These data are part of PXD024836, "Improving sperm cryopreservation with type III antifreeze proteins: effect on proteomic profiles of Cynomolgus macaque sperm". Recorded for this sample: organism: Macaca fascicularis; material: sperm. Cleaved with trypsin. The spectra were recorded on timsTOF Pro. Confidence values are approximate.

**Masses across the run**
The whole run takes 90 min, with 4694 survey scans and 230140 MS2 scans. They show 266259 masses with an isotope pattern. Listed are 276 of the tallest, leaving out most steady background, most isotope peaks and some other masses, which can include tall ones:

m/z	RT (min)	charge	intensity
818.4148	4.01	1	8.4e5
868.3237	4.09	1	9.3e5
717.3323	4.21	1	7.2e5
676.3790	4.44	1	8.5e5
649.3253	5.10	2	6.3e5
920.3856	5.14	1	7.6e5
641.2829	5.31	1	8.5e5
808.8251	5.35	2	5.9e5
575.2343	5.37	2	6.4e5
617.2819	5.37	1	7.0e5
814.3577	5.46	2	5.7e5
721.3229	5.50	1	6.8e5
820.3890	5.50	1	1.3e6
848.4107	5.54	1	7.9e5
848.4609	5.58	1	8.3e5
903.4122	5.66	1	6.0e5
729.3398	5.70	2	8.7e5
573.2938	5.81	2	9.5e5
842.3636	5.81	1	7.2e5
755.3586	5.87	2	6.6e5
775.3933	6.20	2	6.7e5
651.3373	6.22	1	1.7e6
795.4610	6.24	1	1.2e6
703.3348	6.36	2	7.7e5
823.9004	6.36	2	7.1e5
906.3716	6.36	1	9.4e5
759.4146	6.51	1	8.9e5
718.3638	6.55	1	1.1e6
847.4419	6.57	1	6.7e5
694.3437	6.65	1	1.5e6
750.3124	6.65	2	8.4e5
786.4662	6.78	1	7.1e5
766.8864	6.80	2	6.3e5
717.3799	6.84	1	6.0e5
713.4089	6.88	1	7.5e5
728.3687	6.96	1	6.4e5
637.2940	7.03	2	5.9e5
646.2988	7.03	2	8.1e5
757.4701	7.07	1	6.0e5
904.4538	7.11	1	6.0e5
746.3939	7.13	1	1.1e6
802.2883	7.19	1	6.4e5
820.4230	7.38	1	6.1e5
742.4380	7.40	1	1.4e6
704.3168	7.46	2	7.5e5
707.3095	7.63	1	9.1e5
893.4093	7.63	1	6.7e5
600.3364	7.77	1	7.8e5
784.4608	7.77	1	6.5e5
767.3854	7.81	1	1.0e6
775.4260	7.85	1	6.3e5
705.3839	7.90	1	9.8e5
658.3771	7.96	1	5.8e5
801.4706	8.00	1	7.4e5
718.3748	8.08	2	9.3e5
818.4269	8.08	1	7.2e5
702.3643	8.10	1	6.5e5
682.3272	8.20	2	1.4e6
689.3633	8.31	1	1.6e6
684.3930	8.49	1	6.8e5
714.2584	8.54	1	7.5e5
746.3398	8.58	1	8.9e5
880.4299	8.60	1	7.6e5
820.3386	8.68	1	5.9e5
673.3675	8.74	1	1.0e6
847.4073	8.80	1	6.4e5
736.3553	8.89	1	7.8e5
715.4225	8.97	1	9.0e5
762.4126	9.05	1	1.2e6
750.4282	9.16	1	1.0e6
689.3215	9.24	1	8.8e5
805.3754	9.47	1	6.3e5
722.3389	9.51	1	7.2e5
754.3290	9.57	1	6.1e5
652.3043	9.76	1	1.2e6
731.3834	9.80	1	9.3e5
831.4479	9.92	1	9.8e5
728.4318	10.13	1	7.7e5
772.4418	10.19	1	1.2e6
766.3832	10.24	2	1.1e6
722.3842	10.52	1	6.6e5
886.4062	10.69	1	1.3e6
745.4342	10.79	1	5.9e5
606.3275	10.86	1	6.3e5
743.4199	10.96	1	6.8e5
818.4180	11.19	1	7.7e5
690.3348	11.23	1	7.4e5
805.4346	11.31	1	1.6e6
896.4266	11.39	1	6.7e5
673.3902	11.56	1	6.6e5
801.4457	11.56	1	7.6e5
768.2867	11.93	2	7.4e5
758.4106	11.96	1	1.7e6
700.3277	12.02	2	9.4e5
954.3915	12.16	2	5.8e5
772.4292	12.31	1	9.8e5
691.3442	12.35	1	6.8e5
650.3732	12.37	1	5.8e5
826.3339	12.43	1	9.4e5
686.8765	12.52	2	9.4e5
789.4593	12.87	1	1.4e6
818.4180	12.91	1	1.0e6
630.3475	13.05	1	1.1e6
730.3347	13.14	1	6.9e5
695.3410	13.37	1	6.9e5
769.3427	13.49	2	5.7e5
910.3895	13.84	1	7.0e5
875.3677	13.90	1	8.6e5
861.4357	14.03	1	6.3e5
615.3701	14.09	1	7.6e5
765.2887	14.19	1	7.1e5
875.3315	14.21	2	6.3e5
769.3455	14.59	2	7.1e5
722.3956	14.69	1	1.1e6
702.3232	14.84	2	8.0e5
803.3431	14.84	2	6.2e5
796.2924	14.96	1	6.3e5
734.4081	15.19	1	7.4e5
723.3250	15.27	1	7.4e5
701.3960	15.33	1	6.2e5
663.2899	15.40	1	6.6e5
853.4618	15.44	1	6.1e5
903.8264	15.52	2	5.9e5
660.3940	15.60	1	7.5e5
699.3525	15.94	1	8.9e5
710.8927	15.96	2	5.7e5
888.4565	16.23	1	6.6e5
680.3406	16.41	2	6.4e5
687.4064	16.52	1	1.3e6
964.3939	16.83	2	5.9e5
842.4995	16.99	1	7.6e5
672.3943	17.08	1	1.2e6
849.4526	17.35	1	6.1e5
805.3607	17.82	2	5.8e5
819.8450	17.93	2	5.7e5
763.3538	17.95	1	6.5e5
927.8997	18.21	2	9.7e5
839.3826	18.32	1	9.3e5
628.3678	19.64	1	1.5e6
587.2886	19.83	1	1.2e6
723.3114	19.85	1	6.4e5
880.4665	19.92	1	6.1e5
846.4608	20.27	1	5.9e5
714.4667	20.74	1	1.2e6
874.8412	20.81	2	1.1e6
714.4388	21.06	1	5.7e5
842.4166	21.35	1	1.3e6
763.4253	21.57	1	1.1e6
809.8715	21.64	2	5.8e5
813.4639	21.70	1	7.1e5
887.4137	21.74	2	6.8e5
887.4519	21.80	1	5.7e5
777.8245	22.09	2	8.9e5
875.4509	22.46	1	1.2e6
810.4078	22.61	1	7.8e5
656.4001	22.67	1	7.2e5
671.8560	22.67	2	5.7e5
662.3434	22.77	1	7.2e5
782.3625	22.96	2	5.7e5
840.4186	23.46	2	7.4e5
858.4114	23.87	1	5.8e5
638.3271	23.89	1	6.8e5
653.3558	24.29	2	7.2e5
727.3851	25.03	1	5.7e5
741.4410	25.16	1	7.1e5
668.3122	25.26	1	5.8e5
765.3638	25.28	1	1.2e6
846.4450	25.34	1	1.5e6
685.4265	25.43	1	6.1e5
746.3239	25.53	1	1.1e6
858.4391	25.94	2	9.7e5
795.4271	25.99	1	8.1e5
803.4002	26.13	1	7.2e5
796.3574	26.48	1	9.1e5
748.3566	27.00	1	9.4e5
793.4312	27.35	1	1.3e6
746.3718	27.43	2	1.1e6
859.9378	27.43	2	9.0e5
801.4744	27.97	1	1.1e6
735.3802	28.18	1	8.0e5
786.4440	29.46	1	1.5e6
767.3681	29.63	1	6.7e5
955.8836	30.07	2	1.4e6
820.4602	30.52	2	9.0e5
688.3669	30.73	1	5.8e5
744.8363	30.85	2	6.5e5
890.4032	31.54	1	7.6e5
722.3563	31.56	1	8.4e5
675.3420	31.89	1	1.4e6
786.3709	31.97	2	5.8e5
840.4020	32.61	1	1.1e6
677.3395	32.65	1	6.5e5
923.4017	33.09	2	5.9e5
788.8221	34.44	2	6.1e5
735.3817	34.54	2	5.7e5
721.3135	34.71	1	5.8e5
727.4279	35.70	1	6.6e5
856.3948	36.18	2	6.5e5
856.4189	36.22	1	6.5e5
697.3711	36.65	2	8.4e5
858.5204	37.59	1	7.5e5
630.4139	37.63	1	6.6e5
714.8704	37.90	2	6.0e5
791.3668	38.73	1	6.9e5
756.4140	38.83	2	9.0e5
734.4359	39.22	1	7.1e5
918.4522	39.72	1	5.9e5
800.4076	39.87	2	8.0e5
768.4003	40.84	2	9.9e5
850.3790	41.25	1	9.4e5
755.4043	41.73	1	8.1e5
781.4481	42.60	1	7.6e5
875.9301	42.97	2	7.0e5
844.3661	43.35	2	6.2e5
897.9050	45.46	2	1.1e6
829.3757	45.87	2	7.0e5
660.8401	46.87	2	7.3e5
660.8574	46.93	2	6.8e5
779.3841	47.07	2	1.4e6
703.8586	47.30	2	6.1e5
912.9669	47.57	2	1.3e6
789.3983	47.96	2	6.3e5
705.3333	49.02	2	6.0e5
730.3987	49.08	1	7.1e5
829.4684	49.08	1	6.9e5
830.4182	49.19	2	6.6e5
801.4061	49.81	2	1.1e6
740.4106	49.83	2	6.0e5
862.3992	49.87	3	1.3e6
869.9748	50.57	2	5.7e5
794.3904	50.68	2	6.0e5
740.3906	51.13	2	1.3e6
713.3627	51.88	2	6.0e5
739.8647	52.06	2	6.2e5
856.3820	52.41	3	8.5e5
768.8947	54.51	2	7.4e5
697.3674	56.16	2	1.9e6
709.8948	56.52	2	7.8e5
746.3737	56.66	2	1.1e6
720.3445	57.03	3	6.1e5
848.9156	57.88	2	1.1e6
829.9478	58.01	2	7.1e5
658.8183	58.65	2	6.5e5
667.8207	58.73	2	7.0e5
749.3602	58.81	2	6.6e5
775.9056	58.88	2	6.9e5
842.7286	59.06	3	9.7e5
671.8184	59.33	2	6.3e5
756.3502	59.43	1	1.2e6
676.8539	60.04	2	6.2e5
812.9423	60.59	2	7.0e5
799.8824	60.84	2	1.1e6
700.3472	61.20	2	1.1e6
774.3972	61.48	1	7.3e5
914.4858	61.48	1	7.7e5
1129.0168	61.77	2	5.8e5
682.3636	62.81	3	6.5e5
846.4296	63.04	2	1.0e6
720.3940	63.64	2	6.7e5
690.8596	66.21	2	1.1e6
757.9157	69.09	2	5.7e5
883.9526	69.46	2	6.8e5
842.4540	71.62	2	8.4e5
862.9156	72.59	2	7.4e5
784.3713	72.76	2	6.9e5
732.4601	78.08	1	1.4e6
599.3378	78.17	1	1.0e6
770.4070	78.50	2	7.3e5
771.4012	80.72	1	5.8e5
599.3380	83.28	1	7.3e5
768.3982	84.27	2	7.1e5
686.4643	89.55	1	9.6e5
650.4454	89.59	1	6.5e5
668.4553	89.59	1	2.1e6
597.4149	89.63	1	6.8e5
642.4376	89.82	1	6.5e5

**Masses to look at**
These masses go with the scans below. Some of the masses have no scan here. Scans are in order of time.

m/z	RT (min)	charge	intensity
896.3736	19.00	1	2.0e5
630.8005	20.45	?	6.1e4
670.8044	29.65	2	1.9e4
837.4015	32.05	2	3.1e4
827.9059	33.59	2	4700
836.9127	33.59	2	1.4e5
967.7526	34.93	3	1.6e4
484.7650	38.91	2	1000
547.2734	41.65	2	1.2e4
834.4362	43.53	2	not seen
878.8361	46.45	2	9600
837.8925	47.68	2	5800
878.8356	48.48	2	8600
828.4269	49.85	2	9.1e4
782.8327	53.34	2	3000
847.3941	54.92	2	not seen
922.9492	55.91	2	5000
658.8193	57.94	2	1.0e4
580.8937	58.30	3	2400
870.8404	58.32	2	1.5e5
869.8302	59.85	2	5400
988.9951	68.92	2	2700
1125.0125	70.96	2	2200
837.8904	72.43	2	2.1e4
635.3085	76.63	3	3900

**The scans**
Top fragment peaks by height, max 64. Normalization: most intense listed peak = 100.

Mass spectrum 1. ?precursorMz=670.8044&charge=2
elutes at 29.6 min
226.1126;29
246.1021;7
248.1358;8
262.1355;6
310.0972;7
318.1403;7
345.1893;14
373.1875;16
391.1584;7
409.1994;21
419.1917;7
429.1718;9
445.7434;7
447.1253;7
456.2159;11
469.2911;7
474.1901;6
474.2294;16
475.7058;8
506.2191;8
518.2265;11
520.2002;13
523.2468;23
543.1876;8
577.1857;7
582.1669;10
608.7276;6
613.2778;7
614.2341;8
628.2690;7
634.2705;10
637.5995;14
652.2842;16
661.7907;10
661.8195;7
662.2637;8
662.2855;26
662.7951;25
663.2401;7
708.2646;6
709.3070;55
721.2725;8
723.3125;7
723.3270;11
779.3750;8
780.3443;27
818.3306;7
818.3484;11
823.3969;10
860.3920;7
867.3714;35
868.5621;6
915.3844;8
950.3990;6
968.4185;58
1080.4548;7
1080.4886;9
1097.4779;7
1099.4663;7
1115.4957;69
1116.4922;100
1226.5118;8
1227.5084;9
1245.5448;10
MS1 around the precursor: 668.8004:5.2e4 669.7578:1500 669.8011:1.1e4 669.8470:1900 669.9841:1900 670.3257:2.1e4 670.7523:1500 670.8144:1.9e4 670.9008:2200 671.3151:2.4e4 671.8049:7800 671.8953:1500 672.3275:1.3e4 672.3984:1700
What each peak is: 262.1355 -> y2 +DK, 409.1994 -> y3 +F, 523.2468 -> y4 +N, 652.2842 -> y5 +E, 709.3070 -> y6 +G, 780.3443 -> y7 +A, 867.3714 -> y8 +S, 968.4185 -> y9 +T, 1115.4957 -> y10 +F, 226.1126 -> b2 +PQ, 373.1875 -> b3 +F, 474.2294 -> b4 +T, 818.3484 -> b8, 506.2191 -> y4-NH3, 634.2705 -> y5-H2O, 950.3990 -> y9-H2O, 475.7058 -> y9-H2O^2+, 1097.4779 -> y10-H2O, 1226.5118 -> y11-NH3, 613.2778 -> y11-H2O^2+, 456.2159 -> b4-H2O, 915.3844 -> b9-NH3, 345.1893 -> a3, 661.7907 -> precursor-H2O^2+, 662.2855 -> precursor-NH3^2+, 391.1584 -> ENF internal, 1227.5084 -> y11-NH3 iso1
Candidate: PQFTSAGENFDK [99%]

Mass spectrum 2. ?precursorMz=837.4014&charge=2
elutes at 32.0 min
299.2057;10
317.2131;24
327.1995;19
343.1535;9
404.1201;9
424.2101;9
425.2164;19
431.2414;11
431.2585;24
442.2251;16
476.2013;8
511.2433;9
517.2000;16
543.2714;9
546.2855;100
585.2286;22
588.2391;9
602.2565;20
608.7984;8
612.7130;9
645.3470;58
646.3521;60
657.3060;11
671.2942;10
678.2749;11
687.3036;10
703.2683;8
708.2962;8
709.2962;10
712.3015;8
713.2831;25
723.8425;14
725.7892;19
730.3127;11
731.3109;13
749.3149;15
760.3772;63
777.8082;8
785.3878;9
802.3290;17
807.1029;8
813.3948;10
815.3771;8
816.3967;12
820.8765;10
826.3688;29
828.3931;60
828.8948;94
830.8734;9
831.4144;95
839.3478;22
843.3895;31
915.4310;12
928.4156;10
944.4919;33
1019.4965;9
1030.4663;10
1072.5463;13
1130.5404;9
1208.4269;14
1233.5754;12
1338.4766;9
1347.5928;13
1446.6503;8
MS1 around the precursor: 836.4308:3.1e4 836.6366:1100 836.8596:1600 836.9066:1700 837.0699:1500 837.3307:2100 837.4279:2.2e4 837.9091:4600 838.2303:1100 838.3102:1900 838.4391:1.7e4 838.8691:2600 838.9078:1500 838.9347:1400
What each peak is: 317.2131 -> y3 +IGK, 431.2585 -> y4 +N, 546.2855 -> y5 +N(+0.98), 645.3470 -> y6 +V, 760.3772 -> y7 +D, 831.4144 -> y8 +A, 944.4919 -> y9 +L, 1072.5463 -> y10 +Q, 1347.5928 -> y12 +DC(+57.02), 723.8425 -> y13^2+ +V, 327.1995 -> b3 +QVV, 442.2251 -> b4 +D, 602.2565 -> b5 +C(+57.02), 730.3127 -> b6 +Q, 843.3895 -> b7 +L, 813.3948 -> y8-H2O, 424.2101 -> b4-H2O, 585.2286 -> b5-NH3, 712.3015 -> b6-H2O, 713.2831 -> b6-NH3, 826.3688 -> b7-NH3, 299.2057 -> a3, 828.3931 -> precursor-H2O^2+, 828.8948 -> precursor-NH3^2+, 404.1201 -> DC(+57.02)Q internal, 517.2000 -> DC(+57.02)QL internal
Candidate: QVVDC(+57.02)QLADVN(+0.98)NIGK [90%]; alternatively QVVDC(+57.02)QLADVNN(+0.98)IGK [10%]
These differ only in where the modification sits.

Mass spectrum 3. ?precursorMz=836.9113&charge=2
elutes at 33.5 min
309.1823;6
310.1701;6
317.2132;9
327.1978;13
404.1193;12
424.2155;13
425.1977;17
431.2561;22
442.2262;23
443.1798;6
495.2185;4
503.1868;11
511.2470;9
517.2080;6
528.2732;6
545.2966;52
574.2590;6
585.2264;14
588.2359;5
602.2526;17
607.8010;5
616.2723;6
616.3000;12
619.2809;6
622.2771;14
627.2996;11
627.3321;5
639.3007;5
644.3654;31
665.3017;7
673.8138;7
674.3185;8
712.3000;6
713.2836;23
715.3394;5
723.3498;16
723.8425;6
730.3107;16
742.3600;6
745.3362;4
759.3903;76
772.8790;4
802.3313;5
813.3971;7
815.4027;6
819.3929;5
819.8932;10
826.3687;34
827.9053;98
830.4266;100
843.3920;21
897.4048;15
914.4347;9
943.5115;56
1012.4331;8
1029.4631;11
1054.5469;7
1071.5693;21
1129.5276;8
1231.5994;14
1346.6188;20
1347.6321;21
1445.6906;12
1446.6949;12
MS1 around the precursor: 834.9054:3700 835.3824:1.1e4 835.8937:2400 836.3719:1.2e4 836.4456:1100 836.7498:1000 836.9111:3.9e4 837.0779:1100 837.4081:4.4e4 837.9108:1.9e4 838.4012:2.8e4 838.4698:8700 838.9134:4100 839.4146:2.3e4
Against scan 2, the neutral mass is about 0.98 Da lighter. Recurring here: scan 2's b3, b4, b5, b6, b7, y3 and y4. Shifted by that mass: scan 2's y5 to 545.2966, y6 to 644.3654, y7 to 759.3903, y8 to 830.4266, y9 to 943.5115.
What each peak is: 317.2132 -> y3 +IGK, 431.2561 -> y4 +N, 545.2966 -> y5 +N, 644.3654 -> y6 +V, 759.3903 -> y7 +D, 830.4266 -> y8 +A, 943.5115 -> y9 +L, 1071.5693 -> y10 +Q, 1231.5994 -> y11 +C(+57.02), 616.3000 -> y11^2+, 1346.6188 -> y12 +D, 673.8138 -> y12^2+, 1445.6906 -> y13 +V, 723.3498 -> y13^2+, 772.8790 -> y14^2+ +V, 327.1978 -> b3 +QVV, 442.2262 -> b4 +D, 602.2526 -> b5 +C(+57.02), 730.3107 -> b6 +Q, 843.3920 -> b7 +L, 914.4347 -> b8 +A, 1029.4631 -> b9 +D, 528.2732 -> y5-NH3, 627.3321 -> y6-NH3, 742.3600 -> y7-NH3, 813.3971 -> y8-NH3, 1054.5469 -> y10-NH3, 665.3017 -> y12-NH3^2+, 310.1701 -> b3-NH3, 424.2155 -> b4-H2O, 425.1977 -> b4-NH3, 585.2264 -> b5-NH3, 712.3000 -> b6-H2O, 713.2836 -> b6-NH3, 826.3687 -> b7-NH3, 897.4048 -> b8-NH3, 1012.4331 -> b9-NH3, 574.2590 -> a5, 815.4027 -> a7, 827.9053 -> precursor-H2O^2+, 404.1193 -> DC(+57.02)Q internal, 443.1798 -> DVNN internal, 503.1868 -> VDC(+57.02)Q internal, 674.3185 -> y12^2+ iso1, 1347.6321 -> y12 iso1, 1446.6949 -> y13 iso1
Candidate: QVVDC(+57.02)QLADVNNIGK [99%]

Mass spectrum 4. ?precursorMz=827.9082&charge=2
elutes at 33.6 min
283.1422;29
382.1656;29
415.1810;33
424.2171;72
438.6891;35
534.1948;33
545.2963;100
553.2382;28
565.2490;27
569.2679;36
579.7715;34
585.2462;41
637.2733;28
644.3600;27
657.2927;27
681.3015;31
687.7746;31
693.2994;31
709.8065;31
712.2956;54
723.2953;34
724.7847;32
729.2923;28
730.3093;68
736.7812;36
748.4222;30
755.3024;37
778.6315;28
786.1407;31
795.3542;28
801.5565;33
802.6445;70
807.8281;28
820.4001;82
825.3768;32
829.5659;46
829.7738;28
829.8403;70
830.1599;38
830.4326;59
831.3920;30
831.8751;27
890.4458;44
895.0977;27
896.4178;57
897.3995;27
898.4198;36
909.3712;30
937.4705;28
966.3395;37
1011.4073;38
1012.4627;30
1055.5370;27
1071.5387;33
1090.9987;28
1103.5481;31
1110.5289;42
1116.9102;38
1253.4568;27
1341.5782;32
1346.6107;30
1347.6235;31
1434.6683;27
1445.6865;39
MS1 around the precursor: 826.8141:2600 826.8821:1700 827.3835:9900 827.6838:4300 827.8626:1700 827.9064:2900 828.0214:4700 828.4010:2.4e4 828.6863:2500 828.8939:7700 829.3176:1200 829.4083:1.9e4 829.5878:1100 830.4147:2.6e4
What each peak is: nothing assigned
Candidate: unassigned

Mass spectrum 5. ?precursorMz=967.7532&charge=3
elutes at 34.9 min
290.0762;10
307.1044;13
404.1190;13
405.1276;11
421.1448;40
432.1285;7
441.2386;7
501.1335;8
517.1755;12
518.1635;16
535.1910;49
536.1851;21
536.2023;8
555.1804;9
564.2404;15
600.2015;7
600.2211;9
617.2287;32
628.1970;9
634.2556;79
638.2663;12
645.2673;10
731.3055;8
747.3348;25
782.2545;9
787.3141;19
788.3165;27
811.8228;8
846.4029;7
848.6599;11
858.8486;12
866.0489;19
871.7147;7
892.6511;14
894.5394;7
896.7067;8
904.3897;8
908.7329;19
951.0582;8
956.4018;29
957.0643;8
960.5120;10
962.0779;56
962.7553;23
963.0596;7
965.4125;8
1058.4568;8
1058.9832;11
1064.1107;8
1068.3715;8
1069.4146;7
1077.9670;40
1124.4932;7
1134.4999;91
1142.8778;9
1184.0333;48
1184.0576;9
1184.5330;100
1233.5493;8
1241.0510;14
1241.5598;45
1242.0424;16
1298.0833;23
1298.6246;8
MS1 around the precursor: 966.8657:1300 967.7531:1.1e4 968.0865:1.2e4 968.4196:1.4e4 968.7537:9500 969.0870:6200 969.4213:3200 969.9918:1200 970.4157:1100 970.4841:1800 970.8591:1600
What each peak is: 307.1044 -> y2 +QC(+57.02), 421.1448 -> y3 +N, 535.1910 -> y4 +N, 634.2556 -> y5 +V, 747.3348 -> y6 +I, 846.4029 -> y7 +V, 787.3141 -> b7, 645.2673 -> b11^2+, 1077.9670 -> b19^2+, 1134.4999 -> b20^2+ +I, 1184.0333 -> b21^2+ +V, 1241.0510 -> b22^2+ +N, 1298.0833 -> b23^2+ +N, 290.0762 -> y2-NH3, 404.1190 -> y3-NH3, 517.1755 -> y4-H2O, 518.1635 -> y4-NH3, 617.2287 -> y5-NH3, 638.2663 -> b6-H2O, 962.0779 -> precursor-NH3^3+, 441.2386 -> IVNN internal, 1184.5330 -> b21^2+ iso1
Candidate: C(+57.02)IHSSAMPQNYQDSLGHEVIVNNQC(+57.02) [90%]

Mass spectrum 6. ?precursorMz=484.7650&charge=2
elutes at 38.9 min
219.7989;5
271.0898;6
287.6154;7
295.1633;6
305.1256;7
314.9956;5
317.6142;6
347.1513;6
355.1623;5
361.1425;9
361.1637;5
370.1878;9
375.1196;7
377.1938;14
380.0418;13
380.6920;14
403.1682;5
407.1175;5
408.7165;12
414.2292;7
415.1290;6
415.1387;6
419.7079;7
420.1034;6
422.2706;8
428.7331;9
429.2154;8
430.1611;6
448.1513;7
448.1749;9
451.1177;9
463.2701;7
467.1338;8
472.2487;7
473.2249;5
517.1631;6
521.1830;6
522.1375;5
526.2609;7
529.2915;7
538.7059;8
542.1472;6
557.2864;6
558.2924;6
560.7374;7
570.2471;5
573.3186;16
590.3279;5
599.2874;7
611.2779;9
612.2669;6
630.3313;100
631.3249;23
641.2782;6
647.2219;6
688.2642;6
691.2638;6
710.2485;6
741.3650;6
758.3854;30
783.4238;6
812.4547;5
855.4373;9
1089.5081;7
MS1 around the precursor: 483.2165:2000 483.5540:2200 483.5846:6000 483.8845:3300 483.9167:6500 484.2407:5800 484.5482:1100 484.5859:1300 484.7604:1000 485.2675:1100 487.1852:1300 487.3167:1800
What each peak is: 377.1938 -> y3 +AMR, 573.3186 -> y5 +PV, 630.3313 -> y6 +G, 758.3854 -> y7 +Q, 855.4373 -> y8 +P, 741.3650 -> y7-NH3, 419.7079 -> y8-NH3^2+
Candidate: LPQGPVAMR [99%]

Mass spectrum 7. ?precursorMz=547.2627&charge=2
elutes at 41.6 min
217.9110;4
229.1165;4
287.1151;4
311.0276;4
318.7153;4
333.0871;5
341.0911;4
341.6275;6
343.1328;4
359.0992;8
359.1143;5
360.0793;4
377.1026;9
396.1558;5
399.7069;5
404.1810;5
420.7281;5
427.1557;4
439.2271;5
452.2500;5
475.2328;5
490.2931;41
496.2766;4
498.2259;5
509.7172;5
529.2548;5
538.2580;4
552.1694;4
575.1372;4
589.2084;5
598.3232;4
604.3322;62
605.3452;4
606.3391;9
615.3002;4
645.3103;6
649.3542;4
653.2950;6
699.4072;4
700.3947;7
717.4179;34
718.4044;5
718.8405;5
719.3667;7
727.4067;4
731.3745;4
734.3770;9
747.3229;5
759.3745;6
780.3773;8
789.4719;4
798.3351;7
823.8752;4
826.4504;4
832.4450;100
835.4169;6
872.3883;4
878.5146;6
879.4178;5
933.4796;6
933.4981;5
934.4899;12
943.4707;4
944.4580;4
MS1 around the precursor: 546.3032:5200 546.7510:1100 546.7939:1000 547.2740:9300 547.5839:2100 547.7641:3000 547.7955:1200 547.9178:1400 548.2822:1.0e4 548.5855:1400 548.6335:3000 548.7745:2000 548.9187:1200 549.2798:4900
What each peak is: 490.2931 -> y4, 604.3322 -> y5 +N, 717.4179 -> y6 +I, 832.4450 -> y7 +D, 933.4981 -> y8 +T, 699.4072 -> y6-H2O, 700.3947 -> y6-NH3, 359.0992 -> b3-H2O, 538.2580 -> precursor-H2O^2+, 229.1165 -> DI internal
Candidate: C(+57.02)TDINTLTR [99%]

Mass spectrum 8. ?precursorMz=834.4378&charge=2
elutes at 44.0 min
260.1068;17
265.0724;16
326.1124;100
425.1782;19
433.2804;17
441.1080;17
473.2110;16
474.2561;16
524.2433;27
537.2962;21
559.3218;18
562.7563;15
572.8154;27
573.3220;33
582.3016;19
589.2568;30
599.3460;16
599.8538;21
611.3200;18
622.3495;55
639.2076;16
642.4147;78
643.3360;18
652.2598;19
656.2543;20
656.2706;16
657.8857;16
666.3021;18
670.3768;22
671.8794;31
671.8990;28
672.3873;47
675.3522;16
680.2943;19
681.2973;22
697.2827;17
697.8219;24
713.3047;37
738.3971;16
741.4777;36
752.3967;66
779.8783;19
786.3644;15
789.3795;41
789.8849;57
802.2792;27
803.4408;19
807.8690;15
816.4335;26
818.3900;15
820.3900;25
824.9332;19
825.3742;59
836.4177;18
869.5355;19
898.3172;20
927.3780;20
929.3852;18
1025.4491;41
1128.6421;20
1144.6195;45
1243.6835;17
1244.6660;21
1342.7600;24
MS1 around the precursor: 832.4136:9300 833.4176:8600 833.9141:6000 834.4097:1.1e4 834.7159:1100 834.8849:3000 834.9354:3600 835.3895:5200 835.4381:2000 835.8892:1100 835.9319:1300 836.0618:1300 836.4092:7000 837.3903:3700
What each peak is: 326.1124 -> y2 +C(+57.02)F, 425.1782 -> y3 +V, 524.2433 -> y4 +V, 537.2962 -> b10^2+, 1144.6195 -> b11 +A, 572.8154 -> b11^2+, 1243.6835 -> b12 +V, 622.3495 -> b12^2+, 1342.7600 -> b13 +V, 671.8794 -> b13^2+, 433.2804 -> b4-H2O, 573.3220 -> b11^2+ iso1, 672.3873 -> b13^2+ iso1
Candidate: KPKPPAPEDLAVVC(+57.02)F [60%]

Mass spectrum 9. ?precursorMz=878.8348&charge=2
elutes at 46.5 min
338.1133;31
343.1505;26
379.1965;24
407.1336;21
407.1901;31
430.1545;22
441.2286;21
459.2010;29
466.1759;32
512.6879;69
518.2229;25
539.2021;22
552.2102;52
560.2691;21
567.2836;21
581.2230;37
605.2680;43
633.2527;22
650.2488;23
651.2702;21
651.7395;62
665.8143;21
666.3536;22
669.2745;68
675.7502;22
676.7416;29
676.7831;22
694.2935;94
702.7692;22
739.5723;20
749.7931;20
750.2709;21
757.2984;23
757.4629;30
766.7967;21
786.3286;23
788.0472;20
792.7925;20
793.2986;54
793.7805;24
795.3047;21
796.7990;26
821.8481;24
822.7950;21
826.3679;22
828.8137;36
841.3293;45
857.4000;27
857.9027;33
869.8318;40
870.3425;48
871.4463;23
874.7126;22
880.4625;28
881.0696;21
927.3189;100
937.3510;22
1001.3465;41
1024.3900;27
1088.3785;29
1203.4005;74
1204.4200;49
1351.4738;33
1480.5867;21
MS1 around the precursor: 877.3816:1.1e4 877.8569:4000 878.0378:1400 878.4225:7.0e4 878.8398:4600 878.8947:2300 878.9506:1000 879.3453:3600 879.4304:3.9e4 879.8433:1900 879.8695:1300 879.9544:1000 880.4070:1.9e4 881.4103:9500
What each peak is: 581.2230 -> y4, 694.2935 -> y5 +L, 841.3293 -> y6 +M(+15.99), 1001.3465 -> y7 +C(+57.02), 1088.3785 -> y8 +S, 1203.4005 -> y9 +D, 675.7502 -> y10^2+ +F, 792.7925 -> y12^2+ +SF, 407.1901 -> b4, 669.2745 -> b6 +FD, 1024.3900 -> y8-CH4SO, 651.2702 -> b6-H2O, 379.1965 -> a4, 869.8318 -> precursor-H2O^2+, 870.3425 -> precursor-NH3^2+
Candidate: ATSFFDSC(+57.02)M(+15.99)LDMC(+57.02)R [85%]

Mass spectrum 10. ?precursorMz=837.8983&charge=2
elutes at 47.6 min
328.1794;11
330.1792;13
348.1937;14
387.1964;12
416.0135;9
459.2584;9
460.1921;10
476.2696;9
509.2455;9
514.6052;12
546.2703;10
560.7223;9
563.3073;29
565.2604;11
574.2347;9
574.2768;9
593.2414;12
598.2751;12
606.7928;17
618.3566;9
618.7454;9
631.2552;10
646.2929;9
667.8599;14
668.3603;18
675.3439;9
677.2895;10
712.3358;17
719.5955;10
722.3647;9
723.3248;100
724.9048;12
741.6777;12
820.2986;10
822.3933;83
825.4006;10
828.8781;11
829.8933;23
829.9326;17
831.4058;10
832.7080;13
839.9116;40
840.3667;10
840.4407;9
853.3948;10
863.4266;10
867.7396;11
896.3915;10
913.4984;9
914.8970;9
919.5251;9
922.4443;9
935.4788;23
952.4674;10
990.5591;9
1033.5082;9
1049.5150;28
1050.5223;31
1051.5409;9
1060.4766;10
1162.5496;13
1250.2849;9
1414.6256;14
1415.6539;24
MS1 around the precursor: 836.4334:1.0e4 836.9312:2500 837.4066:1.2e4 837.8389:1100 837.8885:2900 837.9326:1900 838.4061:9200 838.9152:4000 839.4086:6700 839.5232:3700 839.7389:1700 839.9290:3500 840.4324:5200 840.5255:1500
What each peak is: 476.2696 -> y4, 563.3073 -> y5 +S, 723.3248 -> y6 +C(+57.02), 822.3933 -> y7 +V, 935.4788 -> y8 +I, 1049.5150 -> y9 +N, 606.7928 -> y10^2+ +Y, 1414.6256 -> y12 +SD, 348.1937 -> b3 +FLS, 853.3948 -> b7, 952.4674 -> b8 +V, 546.2703 -> y5-NH3, 598.2751 -> y10-NH3^2+, 330.1792 -> b3-H2O, 825.4006 -> a7, 828.8781 -> precursor-H2O^2+, 1050.5223 -> y9 iso1
Candidate: FLSDYNIVC(+57.02)SSEIK [99%]

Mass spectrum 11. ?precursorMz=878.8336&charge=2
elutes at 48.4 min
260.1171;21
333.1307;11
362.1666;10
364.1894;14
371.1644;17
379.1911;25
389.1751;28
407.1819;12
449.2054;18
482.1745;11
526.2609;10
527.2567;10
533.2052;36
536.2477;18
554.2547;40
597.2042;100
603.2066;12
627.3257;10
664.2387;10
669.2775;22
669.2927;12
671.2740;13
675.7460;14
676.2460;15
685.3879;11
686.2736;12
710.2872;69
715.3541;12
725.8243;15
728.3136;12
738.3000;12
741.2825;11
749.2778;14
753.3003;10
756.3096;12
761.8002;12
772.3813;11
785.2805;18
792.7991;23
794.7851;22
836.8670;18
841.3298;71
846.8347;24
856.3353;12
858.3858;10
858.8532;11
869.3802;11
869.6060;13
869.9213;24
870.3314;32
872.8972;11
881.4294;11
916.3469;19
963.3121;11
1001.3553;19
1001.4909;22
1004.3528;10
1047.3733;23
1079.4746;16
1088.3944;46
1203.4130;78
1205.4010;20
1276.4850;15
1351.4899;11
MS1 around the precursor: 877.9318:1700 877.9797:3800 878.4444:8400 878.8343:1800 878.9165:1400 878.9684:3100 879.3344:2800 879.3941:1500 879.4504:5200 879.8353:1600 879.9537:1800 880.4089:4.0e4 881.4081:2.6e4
The same precursor as scan 9, but 2 min later. A modification may sit on another residue here, which would move the fragments between the two sites. Shared peaks include that scan's b4, y6, y7, y8, y9, y10^2+ and y12^2+.
What each peak is: 482.1745 -> y3 +M(+15.99)C(+57.02)R, 597.2042 -> y4 +D, 710.2872 -> y5 +L, 841.3298 -> y6 +M, 1001.3553 -> y7 +C(+57.02), 1088.3944 -> y8 +S, 1203.4130 -> y9 +D, 675.7460 -> y10^2+ +F, 749.2778 -> y11^2+ +F, 792.7991 -> y12^2+ +S, 260.1171 -> b3 +ATS, 407.1819 -> b4 +F, 554.2547 -> b5 +F, 669.2927 -> b6 +D, 756.3096 -> b7 +S, 916.3469 -> b8 +C(+57.02), 1047.3733 -> b9 +M, 533.2052 -> y4-CH4SO, 389.1751 -> b4-H2O, 536.2477 -> b5-H2O, 738.3000 -> b7-H2O, 379.1911 -> a4, 526.2609 -> a5, 728.3136 -> a7, 846.8347 -> precursor-CH4SO^2+, 870.3314 -> precursor-NH3^2+, 676.2460 -> y10^2+ iso1
Candidate: ATSFFDSC(+57.02)MLDM(+15.99)C(+57.02)R [99%]

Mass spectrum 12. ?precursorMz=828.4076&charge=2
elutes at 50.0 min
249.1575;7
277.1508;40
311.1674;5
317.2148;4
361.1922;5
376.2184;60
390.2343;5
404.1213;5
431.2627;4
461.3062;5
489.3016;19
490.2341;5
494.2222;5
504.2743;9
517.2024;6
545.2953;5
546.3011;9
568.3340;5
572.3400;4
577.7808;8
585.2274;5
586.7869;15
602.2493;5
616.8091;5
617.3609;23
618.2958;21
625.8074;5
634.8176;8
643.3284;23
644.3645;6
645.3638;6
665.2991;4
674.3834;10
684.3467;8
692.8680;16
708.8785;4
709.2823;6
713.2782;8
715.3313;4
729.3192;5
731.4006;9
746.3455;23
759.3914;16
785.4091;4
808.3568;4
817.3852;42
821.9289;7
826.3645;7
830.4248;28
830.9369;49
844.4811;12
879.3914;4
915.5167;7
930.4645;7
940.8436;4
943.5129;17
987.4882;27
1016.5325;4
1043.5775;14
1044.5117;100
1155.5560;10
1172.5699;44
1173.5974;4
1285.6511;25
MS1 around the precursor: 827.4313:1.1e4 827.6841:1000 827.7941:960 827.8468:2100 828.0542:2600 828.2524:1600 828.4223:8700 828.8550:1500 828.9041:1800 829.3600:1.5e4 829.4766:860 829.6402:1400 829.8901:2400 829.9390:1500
Against scan 3, this peptide measures about 17.01 Da lighter. Shared peaks include scan 3's y3, y4, y5, y6, y7, y8 and y9.
What each peak is: 317.2148 -> y3 +IGK, 431.2627 -> y4 +N, 545.2953 -> y5 +N, 644.3645 -> y6 +V, 759.3914 -> y7 +D, 830.4248 -> y8 +A, 943.5129 -> y9 +L, 585.2274 -> b5, 713.2782 -> b6 +Q, 826.3645 -> b7 +L, 665.2991 -> y12-NH3^2+, 808.3568 -> b7-H2O, 879.3914 -> b8-H2O
Candidate: (-17.03)-QVVDC(+57.02)QLADVNNIGK [90%]

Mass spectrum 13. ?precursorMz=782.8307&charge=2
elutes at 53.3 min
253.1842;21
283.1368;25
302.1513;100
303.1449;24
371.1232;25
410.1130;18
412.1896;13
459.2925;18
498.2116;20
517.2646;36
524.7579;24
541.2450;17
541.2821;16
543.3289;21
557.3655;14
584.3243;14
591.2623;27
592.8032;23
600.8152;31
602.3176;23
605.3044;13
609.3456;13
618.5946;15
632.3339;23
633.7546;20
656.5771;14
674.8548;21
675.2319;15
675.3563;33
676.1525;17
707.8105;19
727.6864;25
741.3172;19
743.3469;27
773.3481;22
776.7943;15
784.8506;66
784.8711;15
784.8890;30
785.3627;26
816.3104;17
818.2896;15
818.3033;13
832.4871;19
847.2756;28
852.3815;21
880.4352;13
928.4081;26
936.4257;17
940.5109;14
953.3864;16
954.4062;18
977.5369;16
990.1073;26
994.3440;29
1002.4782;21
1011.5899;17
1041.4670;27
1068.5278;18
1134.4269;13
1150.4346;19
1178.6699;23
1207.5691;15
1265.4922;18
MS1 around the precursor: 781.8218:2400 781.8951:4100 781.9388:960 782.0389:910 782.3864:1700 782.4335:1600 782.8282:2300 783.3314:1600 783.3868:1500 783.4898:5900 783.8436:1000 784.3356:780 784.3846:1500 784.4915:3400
What each peak is: 410.1130 -> y3 +C(+57.02)AC(+57.02), 675.2319 -> y6 +HAG, 847.2756 -> y8 +DG, 994.3440 -> y9 +F, 1150.4346 -> y11 +GV, 302.1513 -> b3 +GML
Candidate: GMLLGVFDGHAGC(+57.02)AC(+57.02) [85%]

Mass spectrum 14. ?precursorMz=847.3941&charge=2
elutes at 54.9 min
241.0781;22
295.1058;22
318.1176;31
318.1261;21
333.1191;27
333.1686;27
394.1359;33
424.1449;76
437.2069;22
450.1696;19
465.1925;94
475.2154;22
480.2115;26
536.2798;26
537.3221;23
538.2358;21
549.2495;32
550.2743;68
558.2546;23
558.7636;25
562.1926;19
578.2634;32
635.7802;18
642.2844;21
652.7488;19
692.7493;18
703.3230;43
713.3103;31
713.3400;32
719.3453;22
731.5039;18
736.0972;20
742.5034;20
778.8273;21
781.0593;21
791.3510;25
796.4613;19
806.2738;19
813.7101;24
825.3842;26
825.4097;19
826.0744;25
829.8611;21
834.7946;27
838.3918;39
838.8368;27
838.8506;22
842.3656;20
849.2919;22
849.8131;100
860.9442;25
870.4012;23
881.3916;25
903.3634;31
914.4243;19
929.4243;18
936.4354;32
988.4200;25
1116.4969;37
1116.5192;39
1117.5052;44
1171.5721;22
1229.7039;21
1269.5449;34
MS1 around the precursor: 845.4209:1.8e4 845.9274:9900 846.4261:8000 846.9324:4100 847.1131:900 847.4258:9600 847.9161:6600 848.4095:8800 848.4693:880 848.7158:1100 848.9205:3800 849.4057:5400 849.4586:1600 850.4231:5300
What each peak is: 549.2495 -> y5, 825.4097 -> y7 +LY, 1116.5192 -> y9 +YQ, 558.7636 -> y9^2+, 318.1261 -> b3 +TTD, 465.1925 -> b4 +F, 936.4354 -> y8-NH3, 838.3918 -> precursor-H2O^2+
Candidate: TTDFIYQLYSEEGK [45%]

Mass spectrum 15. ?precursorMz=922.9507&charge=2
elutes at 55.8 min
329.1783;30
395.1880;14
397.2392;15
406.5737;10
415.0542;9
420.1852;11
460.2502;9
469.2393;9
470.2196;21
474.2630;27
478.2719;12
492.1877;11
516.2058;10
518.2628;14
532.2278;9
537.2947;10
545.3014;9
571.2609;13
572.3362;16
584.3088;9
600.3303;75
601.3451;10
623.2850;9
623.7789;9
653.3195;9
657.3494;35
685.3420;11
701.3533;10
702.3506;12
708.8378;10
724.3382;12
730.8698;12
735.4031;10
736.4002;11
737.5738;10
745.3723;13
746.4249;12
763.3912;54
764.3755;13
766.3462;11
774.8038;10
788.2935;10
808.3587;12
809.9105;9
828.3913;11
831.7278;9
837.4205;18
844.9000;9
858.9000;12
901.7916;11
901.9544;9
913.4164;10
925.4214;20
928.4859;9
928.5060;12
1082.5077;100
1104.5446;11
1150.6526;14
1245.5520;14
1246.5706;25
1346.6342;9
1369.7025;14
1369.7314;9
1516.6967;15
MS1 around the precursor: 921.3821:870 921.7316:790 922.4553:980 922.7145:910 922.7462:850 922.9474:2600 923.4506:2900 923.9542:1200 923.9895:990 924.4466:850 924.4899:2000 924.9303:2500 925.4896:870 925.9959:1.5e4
What each peak is: 537.2947 -> y4, 1082.5077 -> y9, 1245.5520 -> y10 +Y, 623.2850 -> y10^2+, 1516.6967 -> y13 +TGL, 329.1783 -> b3 +NIT, 600.3303 -> b6 +TGL, 763.3912 -> b7 +Y, 469.2393 -> b5-H2O, 470.2196 -> b5-NH3, 745.3723 -> b7-H2O, 572.3362 -> a6
Candidate: NITTGLYPFEGDNIYK [85%]

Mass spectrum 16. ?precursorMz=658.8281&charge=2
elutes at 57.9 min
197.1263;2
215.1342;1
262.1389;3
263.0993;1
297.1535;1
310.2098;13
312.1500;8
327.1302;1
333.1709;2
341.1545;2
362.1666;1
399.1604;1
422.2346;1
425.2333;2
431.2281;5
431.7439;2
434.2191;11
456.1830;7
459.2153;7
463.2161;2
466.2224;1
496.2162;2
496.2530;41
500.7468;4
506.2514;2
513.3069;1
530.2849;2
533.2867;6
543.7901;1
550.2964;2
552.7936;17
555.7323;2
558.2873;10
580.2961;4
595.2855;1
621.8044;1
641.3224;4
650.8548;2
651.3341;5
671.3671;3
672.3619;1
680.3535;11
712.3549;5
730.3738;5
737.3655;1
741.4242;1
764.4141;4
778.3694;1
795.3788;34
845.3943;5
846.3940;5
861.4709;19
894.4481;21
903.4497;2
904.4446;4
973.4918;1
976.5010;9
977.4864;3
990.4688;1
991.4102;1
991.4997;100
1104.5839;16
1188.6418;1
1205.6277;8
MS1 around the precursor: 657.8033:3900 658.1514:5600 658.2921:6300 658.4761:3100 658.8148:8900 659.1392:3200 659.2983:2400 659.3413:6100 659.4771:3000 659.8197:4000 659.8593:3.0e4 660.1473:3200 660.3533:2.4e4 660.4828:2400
What each peak is: 422.2346 -> y4, 580.2961 -> y6 +SA, 651.3341 -> y7 +A, 764.4141 -> y8 +L, 861.4709 -> y9 +P, 976.5010 -> y10 +D, 341.1545 -> b3 +GPW, 456.1830 -> b4 +D, 737.3655 -> b7 +PLA, 621.8044 -> y12-NH3^2+
Candidate: GPWDPLASAAGFK [80%]

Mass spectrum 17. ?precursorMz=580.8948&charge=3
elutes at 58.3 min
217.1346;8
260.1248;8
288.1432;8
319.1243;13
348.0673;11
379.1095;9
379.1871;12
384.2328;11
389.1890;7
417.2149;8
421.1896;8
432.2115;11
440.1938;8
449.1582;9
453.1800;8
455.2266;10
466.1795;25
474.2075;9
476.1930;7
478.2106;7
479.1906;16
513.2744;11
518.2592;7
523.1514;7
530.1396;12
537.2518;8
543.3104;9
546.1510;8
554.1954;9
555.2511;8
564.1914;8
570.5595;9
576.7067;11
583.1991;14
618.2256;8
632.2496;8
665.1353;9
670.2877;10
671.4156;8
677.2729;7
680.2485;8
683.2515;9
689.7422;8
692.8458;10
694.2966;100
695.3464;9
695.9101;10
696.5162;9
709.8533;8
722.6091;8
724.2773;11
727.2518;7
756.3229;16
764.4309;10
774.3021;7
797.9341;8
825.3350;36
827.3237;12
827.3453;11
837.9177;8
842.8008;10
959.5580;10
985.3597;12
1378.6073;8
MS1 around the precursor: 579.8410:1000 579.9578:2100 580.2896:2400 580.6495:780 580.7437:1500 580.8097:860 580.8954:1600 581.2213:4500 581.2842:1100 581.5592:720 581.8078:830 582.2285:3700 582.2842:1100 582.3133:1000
Against scan 11, this peptide measures about 15.99 Da lighter. Shared peaks include that scan's b3 and b7. Moved by the same mass: scan 11's y3 to 466.1795, y5 to 694.2966, y6 to 825.3350, y7 to 985.3597.
What each peak is: 466.1795 -> y3 +MC(+57.02)R, 694.2966 -> y5 +LD, 825.3350 -> y6 +M, 985.3597 -> y7 +C(+57.02), 260.1248 -> b3 +ATS, 756.3229 -> b7, 449.1582 -> y3-NH3, 564.1914 -> y4-NH3, 677.2729 -> y5-NH3, 389.1890 -> b4-H2O, 379.1095 -> SC(+57.02)M internal
Candidate: ATSFFDSC(+57.02)MLDMC(+57.02)R [90%]

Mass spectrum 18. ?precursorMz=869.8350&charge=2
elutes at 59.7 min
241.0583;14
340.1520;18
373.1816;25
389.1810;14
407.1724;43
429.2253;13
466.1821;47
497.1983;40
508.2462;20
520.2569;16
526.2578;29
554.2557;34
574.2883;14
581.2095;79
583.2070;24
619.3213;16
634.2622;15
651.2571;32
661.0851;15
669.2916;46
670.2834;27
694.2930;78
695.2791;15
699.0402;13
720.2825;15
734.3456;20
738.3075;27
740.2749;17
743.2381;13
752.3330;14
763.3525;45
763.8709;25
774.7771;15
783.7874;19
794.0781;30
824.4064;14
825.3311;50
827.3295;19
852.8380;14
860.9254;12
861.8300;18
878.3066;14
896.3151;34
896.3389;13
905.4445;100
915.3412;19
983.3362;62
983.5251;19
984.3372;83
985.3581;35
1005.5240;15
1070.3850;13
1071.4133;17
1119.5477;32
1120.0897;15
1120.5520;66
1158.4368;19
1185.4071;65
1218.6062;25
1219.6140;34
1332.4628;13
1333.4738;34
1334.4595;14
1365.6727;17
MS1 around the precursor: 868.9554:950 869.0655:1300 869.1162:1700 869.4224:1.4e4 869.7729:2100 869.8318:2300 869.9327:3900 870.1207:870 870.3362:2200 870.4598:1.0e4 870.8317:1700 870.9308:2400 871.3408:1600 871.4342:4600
Relative to scan 11, this peptide measures about 18.00 Da lighter. The peaks in common include that scan's b5 and b6. Moved by the same mass, divided by the ion's charge: scan 11's b7 to 738.3075, y8 to 1070.3850, y9 to 1185.4071, y11^2+ to 740.2749, y12^2+ to 783.7874.
What each peak is: 466.1821 -> y3 +MC(+57.02)R, 581.2095 -> y4 +D, 694.2930 -> y5 +L, 1070.3850 -> y8 +S(-18.01)C(+57.02)M(+15.99), 1185.4071 -> y9 +D, 1332.4628 -> y10 +F, 740.2749 -> y11^2+ +F, 783.7874 -> y12^2+ +S, 554.2557 -> b5, 669.2916 -> b6 +D, 738.3075 -> b7 +S(-18.01), 1158.4368 -> b10 +C(+57.02)M(+15.99)L, 983.3362 -> y7-H2O, 984.3372 -> y7-NH3, 774.7771 -> y12-H2O^2+, 389.1810 -> b4-H2O, 720.2825 -> b7-H2O, 526.2578 -> a5, 497.1983 -> SFFD internal
Candidate: ATSFFDS(-18.01)C(+57.02)M(+15.99)LDMC(+57.02)R [85%]

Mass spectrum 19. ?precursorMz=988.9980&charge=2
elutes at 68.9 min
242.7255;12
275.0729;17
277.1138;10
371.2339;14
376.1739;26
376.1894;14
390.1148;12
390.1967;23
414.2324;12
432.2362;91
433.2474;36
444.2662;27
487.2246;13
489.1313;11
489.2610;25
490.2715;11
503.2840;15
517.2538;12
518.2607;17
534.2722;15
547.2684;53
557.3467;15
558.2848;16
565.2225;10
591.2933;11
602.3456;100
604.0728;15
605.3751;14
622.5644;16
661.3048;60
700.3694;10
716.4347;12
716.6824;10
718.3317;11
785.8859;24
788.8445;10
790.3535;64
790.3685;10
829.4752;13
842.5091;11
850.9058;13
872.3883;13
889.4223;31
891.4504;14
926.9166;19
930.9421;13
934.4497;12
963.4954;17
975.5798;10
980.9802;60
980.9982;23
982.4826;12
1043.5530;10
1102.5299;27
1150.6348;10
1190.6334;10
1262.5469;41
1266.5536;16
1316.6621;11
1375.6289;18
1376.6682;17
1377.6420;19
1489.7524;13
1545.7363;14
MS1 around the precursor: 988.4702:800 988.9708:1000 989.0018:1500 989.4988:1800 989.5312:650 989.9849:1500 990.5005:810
What each peak is: 432.2362 -> y4, 547.2684 -> y5 +D, 661.3048 -> y6 +N, 790.3535 -> y7 +E, 889.4223 -> y8 +V, 1102.5299 -> y10 +NV, 1262.5469 -> y11 +C(+57.02), 1375.6289 -> y12 +L, 390.1967 -> b3 +LFE, 489.2610 -> b4 +V, 602.3456 -> b5 +L, 1316.6621 -> b11, 1545.7363 -> b13 +ND, 414.2324 -> y4-H2O, 872.3883 -> y8-NH3, 785.8859 -> y14-NH3^2+, 487.2246 -> LC(+57.02)NV internal
Candidate: LFEVLLC(+57.02)NVVENDPTSK [99%]

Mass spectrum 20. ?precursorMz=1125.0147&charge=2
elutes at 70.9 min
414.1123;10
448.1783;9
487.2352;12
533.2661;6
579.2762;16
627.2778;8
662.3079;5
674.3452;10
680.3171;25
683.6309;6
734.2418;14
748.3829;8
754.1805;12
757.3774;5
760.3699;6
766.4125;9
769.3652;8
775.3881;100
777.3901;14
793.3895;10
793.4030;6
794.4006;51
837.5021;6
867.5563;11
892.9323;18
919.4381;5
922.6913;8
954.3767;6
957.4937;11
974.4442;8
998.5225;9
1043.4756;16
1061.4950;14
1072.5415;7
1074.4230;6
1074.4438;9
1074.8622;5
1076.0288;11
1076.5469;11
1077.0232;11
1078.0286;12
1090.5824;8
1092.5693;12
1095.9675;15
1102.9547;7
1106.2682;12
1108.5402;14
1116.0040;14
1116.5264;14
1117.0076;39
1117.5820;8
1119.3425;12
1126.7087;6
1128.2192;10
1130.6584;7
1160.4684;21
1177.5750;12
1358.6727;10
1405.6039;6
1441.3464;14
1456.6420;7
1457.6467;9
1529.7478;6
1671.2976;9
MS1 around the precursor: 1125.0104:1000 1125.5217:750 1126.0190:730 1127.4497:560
What each peak is: nothing assigned
Candidate: no reliable match

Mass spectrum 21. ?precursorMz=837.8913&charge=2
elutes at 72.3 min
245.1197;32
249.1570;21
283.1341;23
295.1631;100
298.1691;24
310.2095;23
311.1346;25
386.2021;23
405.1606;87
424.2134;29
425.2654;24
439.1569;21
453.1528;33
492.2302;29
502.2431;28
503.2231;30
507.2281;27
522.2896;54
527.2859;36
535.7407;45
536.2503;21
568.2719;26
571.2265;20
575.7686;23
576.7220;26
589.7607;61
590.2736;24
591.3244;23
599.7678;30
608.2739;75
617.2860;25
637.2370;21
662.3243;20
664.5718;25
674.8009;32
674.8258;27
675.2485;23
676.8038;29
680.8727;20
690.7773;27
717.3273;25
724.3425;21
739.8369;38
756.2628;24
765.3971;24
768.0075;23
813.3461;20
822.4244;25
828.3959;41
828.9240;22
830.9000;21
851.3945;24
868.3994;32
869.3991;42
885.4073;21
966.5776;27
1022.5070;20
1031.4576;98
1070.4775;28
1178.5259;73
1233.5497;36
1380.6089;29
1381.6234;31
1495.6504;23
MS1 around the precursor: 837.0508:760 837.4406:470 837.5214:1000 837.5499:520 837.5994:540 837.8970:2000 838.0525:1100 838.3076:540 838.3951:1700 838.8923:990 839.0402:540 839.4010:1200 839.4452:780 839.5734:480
What each peak is: 295.1631 -> y2 +LY, 1233.5497 -> b12, 1380.6089 -> b13 +F, 1381.6234 -> b13 iso1
Candidate: TTPPVLDSDGSYFLY [40%]

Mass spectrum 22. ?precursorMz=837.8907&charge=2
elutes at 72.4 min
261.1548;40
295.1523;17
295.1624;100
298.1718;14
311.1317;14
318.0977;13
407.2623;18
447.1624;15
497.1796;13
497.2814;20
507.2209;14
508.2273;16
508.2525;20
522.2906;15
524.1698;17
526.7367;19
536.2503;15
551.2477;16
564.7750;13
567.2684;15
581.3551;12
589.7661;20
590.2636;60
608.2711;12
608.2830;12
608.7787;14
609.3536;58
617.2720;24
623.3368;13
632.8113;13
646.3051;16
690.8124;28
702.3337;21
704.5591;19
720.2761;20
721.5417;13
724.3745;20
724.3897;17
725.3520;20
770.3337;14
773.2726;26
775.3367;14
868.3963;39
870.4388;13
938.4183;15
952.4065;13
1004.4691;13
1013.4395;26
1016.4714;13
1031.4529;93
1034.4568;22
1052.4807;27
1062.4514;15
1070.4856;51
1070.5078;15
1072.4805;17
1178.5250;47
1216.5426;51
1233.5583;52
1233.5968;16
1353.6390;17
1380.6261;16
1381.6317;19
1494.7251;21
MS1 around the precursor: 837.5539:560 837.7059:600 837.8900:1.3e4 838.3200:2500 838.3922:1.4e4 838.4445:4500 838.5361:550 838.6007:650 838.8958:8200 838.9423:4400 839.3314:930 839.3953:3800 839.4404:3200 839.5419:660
What each peak is: 295.1624 -> y2 +LY, 609.3536 -> b6, 724.3897 -> b7 +D, 1070.5078 -> b11, 1233.5583 -> b12 +Y, 1380.6261 -> b13 +F, 1052.4807 -> b11-H2O, 1381.6317 -> b13 iso1
Candidate: TTPPVLDSDGSYFLY [80%]

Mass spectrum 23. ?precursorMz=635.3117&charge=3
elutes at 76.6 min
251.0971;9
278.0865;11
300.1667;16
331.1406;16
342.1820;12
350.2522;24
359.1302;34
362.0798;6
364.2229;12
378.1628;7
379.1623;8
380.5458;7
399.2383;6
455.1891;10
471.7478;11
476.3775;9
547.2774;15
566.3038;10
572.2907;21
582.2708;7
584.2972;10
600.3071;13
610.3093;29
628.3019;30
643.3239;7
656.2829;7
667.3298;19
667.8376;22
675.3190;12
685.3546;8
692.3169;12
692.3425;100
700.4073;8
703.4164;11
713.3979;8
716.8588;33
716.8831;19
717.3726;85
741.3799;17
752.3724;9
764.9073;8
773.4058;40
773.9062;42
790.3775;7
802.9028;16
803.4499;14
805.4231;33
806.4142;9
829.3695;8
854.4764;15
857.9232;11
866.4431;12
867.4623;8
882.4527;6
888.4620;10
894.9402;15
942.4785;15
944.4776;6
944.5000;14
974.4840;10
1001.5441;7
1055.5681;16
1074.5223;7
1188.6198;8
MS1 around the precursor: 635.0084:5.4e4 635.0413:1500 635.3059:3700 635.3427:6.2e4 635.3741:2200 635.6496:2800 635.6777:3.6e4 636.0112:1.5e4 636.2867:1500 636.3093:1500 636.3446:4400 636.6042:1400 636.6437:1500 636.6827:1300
What each peak is: 692.3425 -> y6, 805.4231 -> y7 +I, 942.4785 -> y8 +H, 471.7478 -> y8^2+, 1055.5681 -> y9 +I, 667.3298 -> y11^2+ +DY, 716.8588 -> y12^2+ +V, 773.4058 -> y13^2+ +I, 866.4431 -> y14^2+ +W, 894.9402 -> y15^2+ +G, 359.1302 -> b3 +DGW, 675.3190 -> y6-NH3, 857.9232 -> y14-NH3^2+, 331.1406 -> a3, 378.1628 -> VDY internal, 399.2383 -> WIV internal, 667.8376 -> y11^2+ iso1, 773.9062 -> y13^2+ iso1
Candidate: DGWIVDYIHIFGQGQR [99%]

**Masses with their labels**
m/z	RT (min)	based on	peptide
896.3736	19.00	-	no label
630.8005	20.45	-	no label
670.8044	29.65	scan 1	PQFTSAGENFDK
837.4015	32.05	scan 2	QVVDC(+57.02)QLADVN(+0.98)NIGK (site uncertain)
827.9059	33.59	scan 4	no label
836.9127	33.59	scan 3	QVVDC(+57.02)QLADVNNIGK
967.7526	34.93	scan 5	C(+57.02)IHSSAMPQNYQDSLGHEVIVNNQC(+57.02)
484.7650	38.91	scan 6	LPQGPVAMR
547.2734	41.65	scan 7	C(+57.02)TDINTLTR
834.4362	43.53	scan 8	KPKPPAPEDLAVVC(+57.02)F (uncertain)
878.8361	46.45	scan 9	ATSFFDSC(+57.02)M(+15.99)LDMC(+57.02)R
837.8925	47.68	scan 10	FLSDYNIVC(+57.02)SSEIK
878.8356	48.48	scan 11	ATSFFDSC(+57.02)MLDM(+15.99)C(+57.02)R
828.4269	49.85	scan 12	(-17.03)-QVVDC(+57.02)QLADVNNIGK
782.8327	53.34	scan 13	GMLLGVFDGHAGC(+57.02)AC(+57.02)
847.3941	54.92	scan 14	TTDFIYQLYSEEGK (only a guess)
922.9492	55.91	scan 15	NITTGLYPFEGDNIYK
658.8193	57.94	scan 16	GPWDPLASAAGFK (uncertain)
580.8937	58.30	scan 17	ATSFFDSC(+57.02)MLDMC(+57.02)R
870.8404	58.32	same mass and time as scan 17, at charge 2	ATSFFDSC(+57.02)MLDMC(+57.02)R
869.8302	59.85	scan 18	ATSFFDS(-18.01)C(+57.02)M(+15.99)LDMC(+57.02)R
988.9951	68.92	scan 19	LFEVLLC(+57.02)NVVENDPTSK
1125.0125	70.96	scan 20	no label
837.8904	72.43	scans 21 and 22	TTPPVLDSDGSYFLY (uncertain)
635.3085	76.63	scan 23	DGWIVDYIHIFGQGQR